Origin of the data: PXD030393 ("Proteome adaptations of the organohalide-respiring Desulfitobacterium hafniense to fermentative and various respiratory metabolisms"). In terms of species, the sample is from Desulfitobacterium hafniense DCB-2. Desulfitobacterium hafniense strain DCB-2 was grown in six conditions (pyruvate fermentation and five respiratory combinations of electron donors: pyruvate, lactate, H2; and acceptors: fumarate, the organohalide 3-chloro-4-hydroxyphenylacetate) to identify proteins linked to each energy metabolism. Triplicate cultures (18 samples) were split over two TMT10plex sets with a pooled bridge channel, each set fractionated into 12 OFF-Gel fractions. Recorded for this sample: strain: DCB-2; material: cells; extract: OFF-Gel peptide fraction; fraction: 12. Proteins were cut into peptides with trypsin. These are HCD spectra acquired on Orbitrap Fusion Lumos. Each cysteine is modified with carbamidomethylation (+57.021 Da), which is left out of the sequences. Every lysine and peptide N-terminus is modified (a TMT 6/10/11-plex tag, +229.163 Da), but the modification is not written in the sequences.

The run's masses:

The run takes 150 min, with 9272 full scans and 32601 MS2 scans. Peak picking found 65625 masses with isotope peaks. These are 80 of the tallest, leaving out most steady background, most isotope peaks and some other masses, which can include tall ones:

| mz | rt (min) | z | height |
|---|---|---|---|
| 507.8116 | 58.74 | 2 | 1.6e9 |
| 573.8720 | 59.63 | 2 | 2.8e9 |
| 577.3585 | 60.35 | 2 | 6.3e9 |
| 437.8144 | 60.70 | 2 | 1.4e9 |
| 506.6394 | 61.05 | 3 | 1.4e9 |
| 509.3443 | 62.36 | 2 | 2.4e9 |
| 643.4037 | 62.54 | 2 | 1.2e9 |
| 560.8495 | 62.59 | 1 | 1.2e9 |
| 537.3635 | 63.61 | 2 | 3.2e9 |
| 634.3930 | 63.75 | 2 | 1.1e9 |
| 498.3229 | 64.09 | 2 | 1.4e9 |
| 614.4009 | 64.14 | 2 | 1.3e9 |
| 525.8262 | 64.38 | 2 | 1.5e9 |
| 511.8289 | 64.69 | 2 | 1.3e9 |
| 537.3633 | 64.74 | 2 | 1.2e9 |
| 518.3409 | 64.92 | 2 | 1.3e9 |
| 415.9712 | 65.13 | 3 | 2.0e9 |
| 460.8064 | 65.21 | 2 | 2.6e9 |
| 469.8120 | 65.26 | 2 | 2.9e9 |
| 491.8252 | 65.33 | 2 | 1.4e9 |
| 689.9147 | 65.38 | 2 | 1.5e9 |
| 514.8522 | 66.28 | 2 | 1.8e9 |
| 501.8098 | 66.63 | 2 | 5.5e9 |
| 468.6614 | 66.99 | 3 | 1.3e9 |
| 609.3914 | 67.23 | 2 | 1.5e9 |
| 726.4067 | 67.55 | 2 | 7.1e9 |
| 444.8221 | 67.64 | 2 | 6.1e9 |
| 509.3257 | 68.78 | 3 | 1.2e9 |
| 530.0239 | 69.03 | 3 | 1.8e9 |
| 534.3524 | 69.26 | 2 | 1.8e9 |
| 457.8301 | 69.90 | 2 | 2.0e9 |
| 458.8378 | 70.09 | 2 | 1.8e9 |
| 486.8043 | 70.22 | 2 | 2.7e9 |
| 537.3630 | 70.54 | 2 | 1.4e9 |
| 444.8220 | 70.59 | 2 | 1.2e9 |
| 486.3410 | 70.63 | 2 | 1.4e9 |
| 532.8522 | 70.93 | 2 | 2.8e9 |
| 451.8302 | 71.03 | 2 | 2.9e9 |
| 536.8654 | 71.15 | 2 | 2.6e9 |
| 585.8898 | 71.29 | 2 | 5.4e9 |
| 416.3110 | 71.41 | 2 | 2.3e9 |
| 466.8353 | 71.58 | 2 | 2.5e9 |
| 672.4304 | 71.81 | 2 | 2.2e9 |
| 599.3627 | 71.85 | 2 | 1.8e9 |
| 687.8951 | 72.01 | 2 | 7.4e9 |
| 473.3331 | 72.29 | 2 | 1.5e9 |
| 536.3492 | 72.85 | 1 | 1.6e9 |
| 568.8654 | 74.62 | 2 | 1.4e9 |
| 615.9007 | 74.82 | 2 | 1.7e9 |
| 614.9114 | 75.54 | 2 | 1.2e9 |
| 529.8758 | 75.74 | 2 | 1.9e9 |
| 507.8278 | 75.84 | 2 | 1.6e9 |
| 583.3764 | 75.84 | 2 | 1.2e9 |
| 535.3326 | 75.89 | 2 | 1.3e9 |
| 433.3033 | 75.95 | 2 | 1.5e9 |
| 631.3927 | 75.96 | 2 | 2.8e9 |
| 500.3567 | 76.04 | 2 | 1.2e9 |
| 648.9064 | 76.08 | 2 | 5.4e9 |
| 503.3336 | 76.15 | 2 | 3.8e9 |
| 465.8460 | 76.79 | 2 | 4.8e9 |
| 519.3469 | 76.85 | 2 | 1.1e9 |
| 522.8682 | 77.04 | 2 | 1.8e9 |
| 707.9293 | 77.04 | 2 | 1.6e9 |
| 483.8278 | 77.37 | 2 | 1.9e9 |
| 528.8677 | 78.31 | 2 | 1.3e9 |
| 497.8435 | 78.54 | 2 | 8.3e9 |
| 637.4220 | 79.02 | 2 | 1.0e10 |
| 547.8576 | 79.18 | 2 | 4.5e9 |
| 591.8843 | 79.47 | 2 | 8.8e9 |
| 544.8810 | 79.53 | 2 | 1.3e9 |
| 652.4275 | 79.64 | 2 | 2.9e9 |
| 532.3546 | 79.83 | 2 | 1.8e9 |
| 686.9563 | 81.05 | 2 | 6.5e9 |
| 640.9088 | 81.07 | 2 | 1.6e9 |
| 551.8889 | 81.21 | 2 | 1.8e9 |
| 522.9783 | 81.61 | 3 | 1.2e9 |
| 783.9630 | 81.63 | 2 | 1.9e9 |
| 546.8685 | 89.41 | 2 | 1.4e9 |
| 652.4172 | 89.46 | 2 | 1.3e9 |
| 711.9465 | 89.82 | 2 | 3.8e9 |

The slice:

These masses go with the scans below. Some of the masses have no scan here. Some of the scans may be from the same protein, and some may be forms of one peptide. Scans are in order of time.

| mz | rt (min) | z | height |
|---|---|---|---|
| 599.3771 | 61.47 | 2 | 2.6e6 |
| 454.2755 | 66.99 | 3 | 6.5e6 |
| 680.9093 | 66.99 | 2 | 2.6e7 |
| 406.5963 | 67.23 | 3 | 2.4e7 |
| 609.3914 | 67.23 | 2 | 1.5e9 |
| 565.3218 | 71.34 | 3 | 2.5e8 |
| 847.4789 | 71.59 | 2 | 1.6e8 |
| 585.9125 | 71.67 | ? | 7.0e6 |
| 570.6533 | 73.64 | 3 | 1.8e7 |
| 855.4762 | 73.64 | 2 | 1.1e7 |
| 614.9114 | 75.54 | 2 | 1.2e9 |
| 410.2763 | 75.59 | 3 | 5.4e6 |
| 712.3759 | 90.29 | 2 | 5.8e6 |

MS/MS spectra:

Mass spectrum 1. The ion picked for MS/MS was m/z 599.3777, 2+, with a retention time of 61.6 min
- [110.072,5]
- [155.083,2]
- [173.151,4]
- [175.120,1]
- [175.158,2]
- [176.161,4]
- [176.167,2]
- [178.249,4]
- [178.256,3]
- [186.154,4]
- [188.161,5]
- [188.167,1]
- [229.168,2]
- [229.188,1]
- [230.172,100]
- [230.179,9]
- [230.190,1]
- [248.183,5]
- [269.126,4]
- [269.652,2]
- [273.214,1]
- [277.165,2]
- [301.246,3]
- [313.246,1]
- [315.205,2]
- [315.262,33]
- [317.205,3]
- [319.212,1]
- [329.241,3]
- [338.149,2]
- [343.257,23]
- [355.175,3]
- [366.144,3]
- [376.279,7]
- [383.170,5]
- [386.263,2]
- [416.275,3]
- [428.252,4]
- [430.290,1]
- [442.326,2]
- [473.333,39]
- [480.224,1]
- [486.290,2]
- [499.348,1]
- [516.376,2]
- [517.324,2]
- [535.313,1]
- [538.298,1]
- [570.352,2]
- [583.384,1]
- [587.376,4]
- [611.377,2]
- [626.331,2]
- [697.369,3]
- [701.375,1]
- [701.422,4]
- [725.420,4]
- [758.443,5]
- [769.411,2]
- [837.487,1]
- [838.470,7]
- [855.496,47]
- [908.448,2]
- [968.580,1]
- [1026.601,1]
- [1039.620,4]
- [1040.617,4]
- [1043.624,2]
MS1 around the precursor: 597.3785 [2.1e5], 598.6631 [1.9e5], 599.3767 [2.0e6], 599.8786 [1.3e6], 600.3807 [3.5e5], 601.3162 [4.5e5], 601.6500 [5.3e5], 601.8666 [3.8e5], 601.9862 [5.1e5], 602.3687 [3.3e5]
First choice: IPGNNPK - almost certain, 99%
Source protein: Citryl-CoA lyase (Dhaf_3086, B8G048)
Explained peaks: internal PG = 155.083, whole tag = 230.172, internal PGN = 269.126, a1 = 315.262, b1 = 343.257, y1 = 376.279, internal PGNN = 383.170, y6 2+ = 428.252, y2 = 473.333, internal PGNNP = 480.224, y3-NH3 = 570.352, a4 = 583.384, y3 = 587.376, b4 = 611.377, y4 = 701.422, b5 = 725.420, y5 = 758.443, y6-NH3 = 838.470, y6 = 855.496

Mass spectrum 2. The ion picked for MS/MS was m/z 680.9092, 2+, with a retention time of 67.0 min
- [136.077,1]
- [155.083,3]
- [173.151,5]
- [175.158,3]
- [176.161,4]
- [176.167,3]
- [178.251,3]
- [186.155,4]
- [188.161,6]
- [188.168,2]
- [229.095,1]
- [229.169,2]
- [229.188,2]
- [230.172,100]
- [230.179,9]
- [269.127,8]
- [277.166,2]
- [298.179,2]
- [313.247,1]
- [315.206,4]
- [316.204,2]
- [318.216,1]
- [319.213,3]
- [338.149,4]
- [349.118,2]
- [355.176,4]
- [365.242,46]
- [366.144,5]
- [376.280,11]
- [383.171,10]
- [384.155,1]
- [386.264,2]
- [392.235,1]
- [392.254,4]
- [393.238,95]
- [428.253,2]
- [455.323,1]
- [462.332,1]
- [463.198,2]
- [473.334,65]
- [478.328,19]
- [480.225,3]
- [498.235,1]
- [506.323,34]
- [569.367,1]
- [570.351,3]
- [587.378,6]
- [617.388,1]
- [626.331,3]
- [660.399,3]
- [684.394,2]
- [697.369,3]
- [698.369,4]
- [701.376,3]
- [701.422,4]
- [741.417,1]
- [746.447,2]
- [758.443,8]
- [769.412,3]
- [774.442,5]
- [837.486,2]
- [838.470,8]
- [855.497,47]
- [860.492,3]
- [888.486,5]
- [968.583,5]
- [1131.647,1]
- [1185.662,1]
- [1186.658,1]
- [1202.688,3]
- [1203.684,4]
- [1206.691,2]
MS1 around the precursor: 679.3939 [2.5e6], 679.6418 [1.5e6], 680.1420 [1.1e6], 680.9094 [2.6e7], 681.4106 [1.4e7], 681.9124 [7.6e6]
Relative to scan 1, this peptide measures about 163.06 Da heavier. The peaks in common include scan 1's y1, y2, y3, y4, y5, y6 and y6 2+. Shifted by that mass: that scan's b1 to 506.323 (b2 here), b4 to 774.442 (b5 here), b5 to 888.486 (b6 here).
First choice: YIPGNNPK - almost certain, 99%
Source protein: Citryl-CoA lyase (Dhaf_3086, B8G048)
Explained peaks: imm(Y) = 136.077, internal PG = 155.083, internal NN = 229.095, whole tag = 230.172, internal PGN = 269.127, a1 = 365.242, y1 = 376.280, internal PGNN = 383.171, b1 = 393.238, y6 2+ = 428.253, y2-H2O = 455.323, y2 = 473.334, a2 = 478.328, internal PGNNP = 480.225, b2 = 506.323, y3-H2O = 569.367, y3-NH3 = 570.351, y3 = 587.378, b4 = 660.399, y4-NH3 = 684.394, y4 = 701.422, y5-NH3 = 741.417, a5 = 746.447, y5 = 758.443, b5 = 774.442, y6-NH3 = 838.470, y6 = 855.497, a6 = 860.492, b6 = 888.486, y7 = 968.583

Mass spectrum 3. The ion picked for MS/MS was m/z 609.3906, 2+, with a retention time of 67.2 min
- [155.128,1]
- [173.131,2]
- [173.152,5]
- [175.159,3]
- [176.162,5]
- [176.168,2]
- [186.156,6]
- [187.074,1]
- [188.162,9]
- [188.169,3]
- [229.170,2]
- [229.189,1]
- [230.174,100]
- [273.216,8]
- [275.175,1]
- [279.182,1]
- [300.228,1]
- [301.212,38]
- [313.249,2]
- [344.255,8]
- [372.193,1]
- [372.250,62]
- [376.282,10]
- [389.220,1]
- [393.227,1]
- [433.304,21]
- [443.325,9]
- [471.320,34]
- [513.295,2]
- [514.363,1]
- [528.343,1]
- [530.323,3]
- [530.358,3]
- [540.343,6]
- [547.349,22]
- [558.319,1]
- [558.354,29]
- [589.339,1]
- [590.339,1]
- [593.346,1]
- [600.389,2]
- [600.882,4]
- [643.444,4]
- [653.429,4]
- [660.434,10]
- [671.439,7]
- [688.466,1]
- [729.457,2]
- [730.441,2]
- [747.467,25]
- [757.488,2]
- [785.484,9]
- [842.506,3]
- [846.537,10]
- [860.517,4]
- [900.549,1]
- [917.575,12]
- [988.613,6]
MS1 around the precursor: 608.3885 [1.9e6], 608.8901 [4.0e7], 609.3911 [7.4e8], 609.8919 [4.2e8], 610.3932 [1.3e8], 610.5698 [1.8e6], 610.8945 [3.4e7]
First choice: AAVSLNGK - almost certain, 99%
Source protein: Citryl-CoA lyase (Dhaf_3086, B8G048)
Explained peaks: whole tag = 230.174, a1 = 273.216, b1 = 301.212, a2 = 344.255, internal SLNG = 372.193, b2 = 372.250, y1 = 376.282, y2 = 433.304, a3 = 443.325, b3 = 471.320, y3-NH3 = 530.323, a4 = 530.358, b4-H2O = 540.343, y3 = 547.349, b4 = 558.354, precursor-H2O 2+ = 600.389, precursor-NH3 2+ = 600.882, a5 = 643.444, b5-H2O = 653.429, y4 = 660.434, b5 = 671.439, y5-H2O = 729.457, y5-NH3 = 730.441, y5 = 747.467, a6 = 757.488, b6 = 785.484, b7 = 842.506, y6 = 846.537, y7-NH3 = 900.549, y7 = 917.575

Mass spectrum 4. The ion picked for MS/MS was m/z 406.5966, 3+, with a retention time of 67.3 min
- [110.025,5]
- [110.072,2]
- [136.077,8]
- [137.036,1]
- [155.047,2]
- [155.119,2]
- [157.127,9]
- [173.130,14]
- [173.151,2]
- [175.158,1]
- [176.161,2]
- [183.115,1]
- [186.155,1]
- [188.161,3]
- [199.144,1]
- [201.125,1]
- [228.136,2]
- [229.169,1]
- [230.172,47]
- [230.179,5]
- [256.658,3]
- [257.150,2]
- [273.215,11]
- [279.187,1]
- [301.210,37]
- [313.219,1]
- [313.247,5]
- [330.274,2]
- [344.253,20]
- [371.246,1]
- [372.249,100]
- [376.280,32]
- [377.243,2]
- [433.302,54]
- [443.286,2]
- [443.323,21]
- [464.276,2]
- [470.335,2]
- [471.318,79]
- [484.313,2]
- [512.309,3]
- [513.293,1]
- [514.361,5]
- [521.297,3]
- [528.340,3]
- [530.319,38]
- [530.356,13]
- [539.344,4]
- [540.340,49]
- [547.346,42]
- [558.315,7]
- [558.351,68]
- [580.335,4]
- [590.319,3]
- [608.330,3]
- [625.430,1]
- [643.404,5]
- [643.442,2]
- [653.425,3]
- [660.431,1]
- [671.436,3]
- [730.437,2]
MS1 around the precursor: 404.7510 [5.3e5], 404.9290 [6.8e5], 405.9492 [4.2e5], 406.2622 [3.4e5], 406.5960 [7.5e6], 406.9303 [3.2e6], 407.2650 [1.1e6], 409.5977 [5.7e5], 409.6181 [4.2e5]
The same neutral mass as scan 3, in a different charge state and at about the same time. Shared peaks include scan 3's b2, b3, b4, b5, y1, y2, y3 and y4.
First choice: AAVSLNGK - almost certain, 99%
Source protein: Citryl-CoA lyase (Dhaf_3086, B8G048)
Explained peaks: internal SL-CO = 173.130, internal SL-H2O = 183.115, internal SL = 201.125, internal LN = 228.136, whole tag = 230.172, a1 = 273.215, b1 = 301.210, a2 = 344.253, b2 = 372.249, y1 = 376.280, y2 = 433.302, a3 = 443.323, b3 = 471.318, y3-NH3 = 530.319, a4 = 530.356, b4-H2O = 540.340, y3 = 547.346, b4 = 558.351, y4-NH3 = 643.404, a5 = 643.442, b5-H2O = 653.425, y4 = 660.431, b5 = 671.436, y5-NH3 = 730.437

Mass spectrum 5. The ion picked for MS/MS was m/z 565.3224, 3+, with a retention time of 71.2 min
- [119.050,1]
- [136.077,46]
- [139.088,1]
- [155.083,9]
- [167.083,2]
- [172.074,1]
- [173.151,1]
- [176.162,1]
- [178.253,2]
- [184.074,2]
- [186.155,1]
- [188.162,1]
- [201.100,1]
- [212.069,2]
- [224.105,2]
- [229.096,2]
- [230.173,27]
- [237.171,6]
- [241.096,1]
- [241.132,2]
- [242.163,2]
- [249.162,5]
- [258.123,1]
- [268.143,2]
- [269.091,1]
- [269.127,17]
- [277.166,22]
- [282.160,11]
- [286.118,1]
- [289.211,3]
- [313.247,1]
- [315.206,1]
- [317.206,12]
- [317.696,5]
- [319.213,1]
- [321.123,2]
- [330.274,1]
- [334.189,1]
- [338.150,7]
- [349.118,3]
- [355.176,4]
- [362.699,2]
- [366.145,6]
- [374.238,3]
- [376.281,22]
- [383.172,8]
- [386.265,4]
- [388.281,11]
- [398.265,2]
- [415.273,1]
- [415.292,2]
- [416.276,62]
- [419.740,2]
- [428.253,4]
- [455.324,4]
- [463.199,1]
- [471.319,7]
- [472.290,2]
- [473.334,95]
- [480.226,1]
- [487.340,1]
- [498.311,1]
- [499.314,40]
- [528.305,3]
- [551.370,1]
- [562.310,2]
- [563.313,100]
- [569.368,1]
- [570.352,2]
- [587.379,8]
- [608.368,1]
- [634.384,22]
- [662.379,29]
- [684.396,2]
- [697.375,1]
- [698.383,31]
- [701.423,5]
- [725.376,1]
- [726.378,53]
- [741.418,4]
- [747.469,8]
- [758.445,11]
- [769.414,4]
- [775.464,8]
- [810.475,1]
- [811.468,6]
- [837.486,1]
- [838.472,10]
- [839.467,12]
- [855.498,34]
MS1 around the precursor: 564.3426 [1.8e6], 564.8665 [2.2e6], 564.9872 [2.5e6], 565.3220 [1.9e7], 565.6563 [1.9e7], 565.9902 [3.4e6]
Relative to scan 2, this peptide measures about 333.14 Da heavier. Shared peaks include that scan's y1, y2, y3, y4, y5, y6 and y6 2+. Shifted by that mass: scan 2's b1 to 726.378 (b4 here), b2 to 839.467 (b5 here).
First choice: SVM[+15.9949]YIPGNNPK - almost certain, 99%
Source protein: Citryl-CoA lyase (Dhaf_3086, B8G048)
Explained peaks: imm(Y) = 136.077, internal PG = 155.083, internal GN = 172.074, internal NN-CO = 201.100, internal NN = 229.096, whole tag = 230.173, y2 2+ = 237.171, internal PGN = 269.127, internal GNN = 286.118, a1 = 289.211, b1 = 317.206, y1 = 376.281, internal PGNN = 383.172, a2 = 388.281, b2-H2O = 398.265, b2 = 416.276, y6-NH3 2+ = 419.740, y6 2+ = 428.253, y2-H2O = 455.324, y2 = 473.334, internal PGNNP = 480.226, b3-CH4SO = 499.314, b3 = 563.313, y3-H2O = 569.368, y3-NH3 = 570.352, y3 = 587.379, b4-CH4SO = 662.379, y4-NH3 = 684.396, a4 = 698.383, y4 = 701.423, b4 = 726.378, y5-NH3 = 741.418, y5 = 758.445, b5-CH4SO = 775.464, a5 = 811.468, y6-NH3 = 838.472, b5 = 839.467, y6 = 855.498

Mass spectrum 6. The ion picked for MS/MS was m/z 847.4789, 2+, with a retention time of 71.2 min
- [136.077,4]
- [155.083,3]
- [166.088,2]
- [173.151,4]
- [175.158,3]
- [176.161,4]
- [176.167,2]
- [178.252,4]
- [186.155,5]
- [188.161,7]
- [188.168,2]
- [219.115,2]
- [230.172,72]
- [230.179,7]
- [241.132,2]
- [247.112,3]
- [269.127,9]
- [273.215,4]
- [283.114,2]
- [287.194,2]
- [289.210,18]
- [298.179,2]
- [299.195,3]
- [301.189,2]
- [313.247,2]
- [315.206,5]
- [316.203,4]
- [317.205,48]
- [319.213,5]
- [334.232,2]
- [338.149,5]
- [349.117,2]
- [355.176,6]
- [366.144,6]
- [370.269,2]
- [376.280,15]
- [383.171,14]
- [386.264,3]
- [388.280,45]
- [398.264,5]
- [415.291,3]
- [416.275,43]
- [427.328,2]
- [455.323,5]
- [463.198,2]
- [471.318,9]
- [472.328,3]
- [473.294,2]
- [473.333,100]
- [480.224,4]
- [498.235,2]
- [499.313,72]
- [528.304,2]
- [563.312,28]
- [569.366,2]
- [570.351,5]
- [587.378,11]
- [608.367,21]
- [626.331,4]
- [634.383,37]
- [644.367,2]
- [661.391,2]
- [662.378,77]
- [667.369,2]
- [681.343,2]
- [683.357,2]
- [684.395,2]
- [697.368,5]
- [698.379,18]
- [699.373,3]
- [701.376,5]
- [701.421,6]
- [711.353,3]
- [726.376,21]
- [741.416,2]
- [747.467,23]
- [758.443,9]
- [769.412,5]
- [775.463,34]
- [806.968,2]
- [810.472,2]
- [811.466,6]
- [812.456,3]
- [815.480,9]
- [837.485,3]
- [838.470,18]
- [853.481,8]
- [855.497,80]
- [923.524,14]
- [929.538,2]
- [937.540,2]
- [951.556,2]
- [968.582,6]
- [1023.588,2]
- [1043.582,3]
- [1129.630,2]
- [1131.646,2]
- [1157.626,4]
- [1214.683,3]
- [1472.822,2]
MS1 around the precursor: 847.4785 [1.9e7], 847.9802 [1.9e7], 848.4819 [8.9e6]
Same neutral mass as scan 5, in a different charge state and at about the same time. Recurring here: scan 5's b3, b4, y1, y2, y3, y4, y5 and y6.
First choice: SVM[+15.9949]YIPGNNPK - almost certain, 99%
Source protein: Citryl-CoA lyase (Dhaf_3086, B8G048)
Explained peaks: imm(Y) = 136.077, internal PG = 155.083, whole tag = 230.172, internal VM[+15.9949] = 247.112, internal PGN = 269.127, a1 = 289.210, b1 = 317.205, y1 = 376.280, internal PGNN = 383.171, a2 = 388.280, b2-H2O = 398.264, b2 = 416.275, y2-H2O = 455.323, y2 = 473.333, internal PGNNP = 480.224, b3-CH4SO = 499.313, b3 = 563.312, y3-H2O = 569.366, y3-NH3 = 570.351, y3 = 587.378, b4-CH4SO = 662.378, y4-NH3 = 684.395, a4 = 698.379, y4 = 701.421, b4 = 726.376, y5-NH3 = 741.416, y5 = 758.443, b5-CH4SO = 775.463, precursor-CH4SO 2+ = 815.480, precursor-H2O 2+ = 838.470, y6 = 855.497, b7-CH4SO = 929.538, y7-NH3 = 951.556, y7 = 968.582, b8-CH4SO = 1043.582, y8 = 1131.646, b9-CH4SO = 1157.626, y9-CH4SO = 1214.683

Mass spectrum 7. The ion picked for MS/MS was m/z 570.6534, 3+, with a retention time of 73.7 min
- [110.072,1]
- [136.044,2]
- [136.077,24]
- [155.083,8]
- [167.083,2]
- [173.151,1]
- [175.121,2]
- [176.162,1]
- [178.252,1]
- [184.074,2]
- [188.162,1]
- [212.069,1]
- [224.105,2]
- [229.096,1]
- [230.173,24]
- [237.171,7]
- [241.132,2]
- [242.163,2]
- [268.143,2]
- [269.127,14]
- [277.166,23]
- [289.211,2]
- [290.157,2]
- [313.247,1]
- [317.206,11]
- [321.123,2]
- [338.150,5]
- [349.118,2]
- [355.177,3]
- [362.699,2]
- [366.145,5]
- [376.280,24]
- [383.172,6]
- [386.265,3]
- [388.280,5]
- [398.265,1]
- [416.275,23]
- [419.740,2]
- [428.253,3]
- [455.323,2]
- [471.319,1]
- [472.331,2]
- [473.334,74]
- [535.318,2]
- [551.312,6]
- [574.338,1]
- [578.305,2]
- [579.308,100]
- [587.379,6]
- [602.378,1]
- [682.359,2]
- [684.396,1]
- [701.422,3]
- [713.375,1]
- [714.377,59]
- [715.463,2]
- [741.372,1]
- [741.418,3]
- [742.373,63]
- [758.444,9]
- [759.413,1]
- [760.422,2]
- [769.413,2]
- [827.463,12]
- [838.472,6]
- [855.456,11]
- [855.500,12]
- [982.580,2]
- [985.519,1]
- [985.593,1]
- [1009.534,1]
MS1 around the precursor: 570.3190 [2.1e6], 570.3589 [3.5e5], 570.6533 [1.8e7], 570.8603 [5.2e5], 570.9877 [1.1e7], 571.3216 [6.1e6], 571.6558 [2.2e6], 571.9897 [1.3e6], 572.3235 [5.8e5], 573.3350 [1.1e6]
Compared with scan 5, this peptide measures about 15.99 Da heavier. Shared peaks include scan 5's y1, y2, y2 2+, y3, y4, y5, y6 and y6 2+. Moved by the same mass: that scan's b3 to 579.308, b4 to 742.373, b5 to 855.456.
First choice: SVM[+31.9898]YIPGNNPK - highly likely, 90%
Source protein: Citryl-CoA lyase (Dhaf_3086, B8G048)
Explained peaks: imm(Y) = 136.077, internal PG = 155.083, internal NN = 229.096, whole tag = 230.173, y2 2+ = 237.171, internal PGN = 269.127, a1 = 289.211, b1 = 317.206, y1 = 376.280, internal PGNN = 383.172, a2 = 388.280, b2-H2O = 398.265, b2 = 416.275, y6-NH3 2+ = 419.740, y6 2+ = 428.253, y2-H2O = 455.323, y2 = 473.334, a3 = 551.312, b3 = 579.308, y3 = 587.379, y4-NH3 = 684.396, y4 = 701.422, a4 = 714.377, y5-NH3 = 741.418, b4 = 742.373, y5 = 758.444, a5 = 827.463, y6-NH3 = 838.472, b5 = 855.456, y6 = 855.500, b7 = 1009.534

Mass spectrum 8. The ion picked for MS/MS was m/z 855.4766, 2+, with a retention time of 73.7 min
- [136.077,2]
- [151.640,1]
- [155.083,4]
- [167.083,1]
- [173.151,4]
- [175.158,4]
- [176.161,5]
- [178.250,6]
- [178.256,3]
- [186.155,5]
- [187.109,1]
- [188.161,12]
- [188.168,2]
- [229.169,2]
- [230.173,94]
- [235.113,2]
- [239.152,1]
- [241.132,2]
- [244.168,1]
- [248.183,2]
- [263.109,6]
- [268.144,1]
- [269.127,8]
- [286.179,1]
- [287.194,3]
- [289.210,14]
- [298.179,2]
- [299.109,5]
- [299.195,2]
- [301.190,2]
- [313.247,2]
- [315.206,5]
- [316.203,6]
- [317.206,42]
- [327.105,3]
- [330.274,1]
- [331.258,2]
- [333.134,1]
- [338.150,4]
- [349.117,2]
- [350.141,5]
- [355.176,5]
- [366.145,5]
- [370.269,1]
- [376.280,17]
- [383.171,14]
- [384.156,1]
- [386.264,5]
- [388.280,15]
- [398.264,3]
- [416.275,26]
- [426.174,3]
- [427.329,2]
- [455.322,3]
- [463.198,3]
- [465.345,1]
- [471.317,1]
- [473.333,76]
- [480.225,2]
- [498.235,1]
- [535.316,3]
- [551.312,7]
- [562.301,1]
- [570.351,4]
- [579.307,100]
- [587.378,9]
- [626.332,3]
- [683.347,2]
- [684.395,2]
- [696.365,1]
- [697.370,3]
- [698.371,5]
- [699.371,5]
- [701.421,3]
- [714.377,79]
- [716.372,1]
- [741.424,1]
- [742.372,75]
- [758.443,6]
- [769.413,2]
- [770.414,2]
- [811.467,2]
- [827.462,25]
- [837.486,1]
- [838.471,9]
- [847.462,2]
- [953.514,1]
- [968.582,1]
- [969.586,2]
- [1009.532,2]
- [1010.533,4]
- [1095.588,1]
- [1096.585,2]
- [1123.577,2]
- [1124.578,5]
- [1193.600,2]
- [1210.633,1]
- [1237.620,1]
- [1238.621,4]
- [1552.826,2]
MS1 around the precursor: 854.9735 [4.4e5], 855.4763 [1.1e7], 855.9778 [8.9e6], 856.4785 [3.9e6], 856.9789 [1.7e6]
The same neutral mass as scan 7, at another charge and at about the same time. The peaks in common include scan 7's b3, b4, b7, y1, y2, y3, y4 and y5.
First choice: SVM[+31.9898]YIPGNNPK - highly likely, 90%
Source protein: Citryl-CoA lyase (Dhaf_3086, B8G048)
Explained peaks: imm(Y) = 136.077, internal PG = 155.083, whole tag = 230.173, internal VM[+31.9898]-CO = 235.113, internal VM[+31.9898] = 263.109, internal PGN = 269.127, a1 = 289.210, internal M[+31.9898]Y-CO = 299.109, b1 = 317.206, internal M[+31.9898]Y = 327.105, y1 = 376.280, internal PGNN = 383.171, a2 = 388.280, b2-H2O = 398.264, b2 = 416.275, internal VM[+31.9898]Y = 426.174, y2-H2O = 455.322, y2 = 473.333, internal PGNNP = 480.225, a3 = 551.312, y3-NH3 = 570.351, b3 = 579.307, y3 = 587.378, y4-NH3 = 684.395, y4 = 701.421, a4 = 714.377, y5-NH3 = 741.424, b4 = 742.372, y5 = 758.443, y6-NH3 = 838.471, y7 = 968.582, b7 = 1009.532, a8 = 1095.588, b8 = 1123.577, b9 = 1237.620

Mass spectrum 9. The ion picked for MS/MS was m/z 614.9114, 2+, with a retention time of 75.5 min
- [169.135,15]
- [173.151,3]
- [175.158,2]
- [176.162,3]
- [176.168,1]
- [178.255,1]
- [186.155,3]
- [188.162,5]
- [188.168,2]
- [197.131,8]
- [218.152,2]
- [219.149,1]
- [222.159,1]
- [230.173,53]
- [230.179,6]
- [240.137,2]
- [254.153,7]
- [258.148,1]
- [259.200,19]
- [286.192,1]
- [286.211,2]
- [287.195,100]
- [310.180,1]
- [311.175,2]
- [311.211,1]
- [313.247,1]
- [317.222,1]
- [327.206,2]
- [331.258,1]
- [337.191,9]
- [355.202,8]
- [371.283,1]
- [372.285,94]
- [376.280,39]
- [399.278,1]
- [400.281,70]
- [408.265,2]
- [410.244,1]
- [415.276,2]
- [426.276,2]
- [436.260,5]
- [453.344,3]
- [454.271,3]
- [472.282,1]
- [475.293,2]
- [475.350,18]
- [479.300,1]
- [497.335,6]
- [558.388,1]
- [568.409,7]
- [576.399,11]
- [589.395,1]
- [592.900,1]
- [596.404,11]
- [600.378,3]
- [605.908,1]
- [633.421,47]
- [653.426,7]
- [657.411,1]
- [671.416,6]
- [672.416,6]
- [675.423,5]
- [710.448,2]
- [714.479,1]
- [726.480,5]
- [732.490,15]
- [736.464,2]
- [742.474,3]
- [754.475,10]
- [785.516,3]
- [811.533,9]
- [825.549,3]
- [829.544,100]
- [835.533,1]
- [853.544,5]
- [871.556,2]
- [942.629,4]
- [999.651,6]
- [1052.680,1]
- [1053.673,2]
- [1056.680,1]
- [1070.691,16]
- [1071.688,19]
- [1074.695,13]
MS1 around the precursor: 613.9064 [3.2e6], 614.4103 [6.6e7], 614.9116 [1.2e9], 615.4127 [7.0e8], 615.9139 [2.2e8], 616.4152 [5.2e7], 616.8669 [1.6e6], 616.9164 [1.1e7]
First choice: GIPVGTVK - almost certain, 99%
Source protein: Citryl-CoA lyase (Dhaf_3086, B8G048)
Explained peaks: internal PV-CO = 169.135, internal PV = 197.131, whole tag = 230.173, internal VGT-H2O = 240.137, internal PVG = 254.153, internal VGT = 258.148, a1 = 259.200, b1 = 287.195, internal PVGT = 355.202, a2 = 372.285, y1 = 376.280, b2 = 400.281, y6 2+ = 415.276, internal PVGTV = 454.271, y2 = 475.350, b3 = 497.335, y3-H2O = 558.388, a4 = 568.409, y3 = 576.399, b4 = 596.404, precursor-H2O 2+ = 605.908, y4 = 633.421, b5 = 653.426, y5-H2O = 714.479, a6 = 726.480, y5 = 732.490, b6-H2O = 736.464, b6 = 754.475, y6-H2O = 811.533, a7 = 825.549, y6 = 829.544, b7-H2O = 835.533, b7 = 853.544, y7 = 942.629

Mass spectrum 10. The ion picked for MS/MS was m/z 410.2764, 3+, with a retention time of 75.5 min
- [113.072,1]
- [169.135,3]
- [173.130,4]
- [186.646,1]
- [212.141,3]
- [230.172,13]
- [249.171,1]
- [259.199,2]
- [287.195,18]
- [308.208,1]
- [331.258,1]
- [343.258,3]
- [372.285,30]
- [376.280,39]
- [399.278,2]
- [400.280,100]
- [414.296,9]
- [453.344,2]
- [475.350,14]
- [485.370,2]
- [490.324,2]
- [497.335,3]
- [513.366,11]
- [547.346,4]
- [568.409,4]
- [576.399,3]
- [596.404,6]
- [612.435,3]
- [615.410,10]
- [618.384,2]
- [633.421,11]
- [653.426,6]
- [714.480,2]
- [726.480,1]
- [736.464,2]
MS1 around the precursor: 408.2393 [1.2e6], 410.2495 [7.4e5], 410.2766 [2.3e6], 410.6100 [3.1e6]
The same neutral mass as scan 9, in a different charge state and at about the same time. Recurring here: scan 9's b2, b3, b4, b5, y1, y2, y3 and y4.
First choice: GIPVGTVK - almost certain, 99%
Source protein: Citryl-CoA lyase (Dhaf_3086, B8G048)
Explained peaks: whole tag = 230.172, a1 = 259.199, b1 = 287.195, y4-H2O 2+ = 308.208, a2 = 372.285, y1 = 376.280, b2 = 400.280, y2 = 475.350, b3 = 497.335, a4 = 568.409, y3 = 576.399, b4 = 596.404, y4-H2O = 615.410, y4 = 633.421, b5 = 653.426, y5-H2O = 714.480, b6-H2O = 736.464

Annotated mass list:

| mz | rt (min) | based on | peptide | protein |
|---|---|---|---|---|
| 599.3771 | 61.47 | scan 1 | IPGNNPK | Citryl-CoA lyase (B8G048) |
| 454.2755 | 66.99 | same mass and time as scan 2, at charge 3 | YIPGNNPK | Citryl-CoA lyase (B8G048) |
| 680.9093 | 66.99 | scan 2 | YIPGNNPK | Citryl-CoA lyase (B8G048) |
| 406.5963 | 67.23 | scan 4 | AAVSLNGK | Citryl-CoA lyase (B8G048) |
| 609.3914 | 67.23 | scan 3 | AAVSLNGK | Citryl-CoA lyase (B8G048) |
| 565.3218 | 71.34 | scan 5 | SVM[+15.9949]YIPGNNPK | Citryl-CoA lyase (B8G048) |
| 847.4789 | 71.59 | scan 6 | SVM[+15.9949]YIPGNNPK | Citryl-CoA lyase (B8G048) |
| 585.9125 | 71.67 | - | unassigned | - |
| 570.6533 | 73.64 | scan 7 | SVM[+31.9898]YIPGNNPK | Citryl-CoA lyase (B8G048) |
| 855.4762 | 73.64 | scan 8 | SVM[+31.9898]YIPGNNPK | Citryl-CoA lyase (B8G048) |
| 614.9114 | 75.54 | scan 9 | GIPVGTVK | Citryl-CoA lyase (B8G048) |
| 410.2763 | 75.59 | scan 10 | GIPVGTVK | Citryl-CoA lyase (B8G048) |
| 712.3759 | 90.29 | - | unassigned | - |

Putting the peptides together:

- Scans 1, 2, 3, 4, 5, 6, 7, 8, 9 and 10: 5 peptides of Citryl-CoA lyase (Dhaf_3086, B8G048). These scans cover residues 6-16, 116-123 and 261-268 of its 295 residues.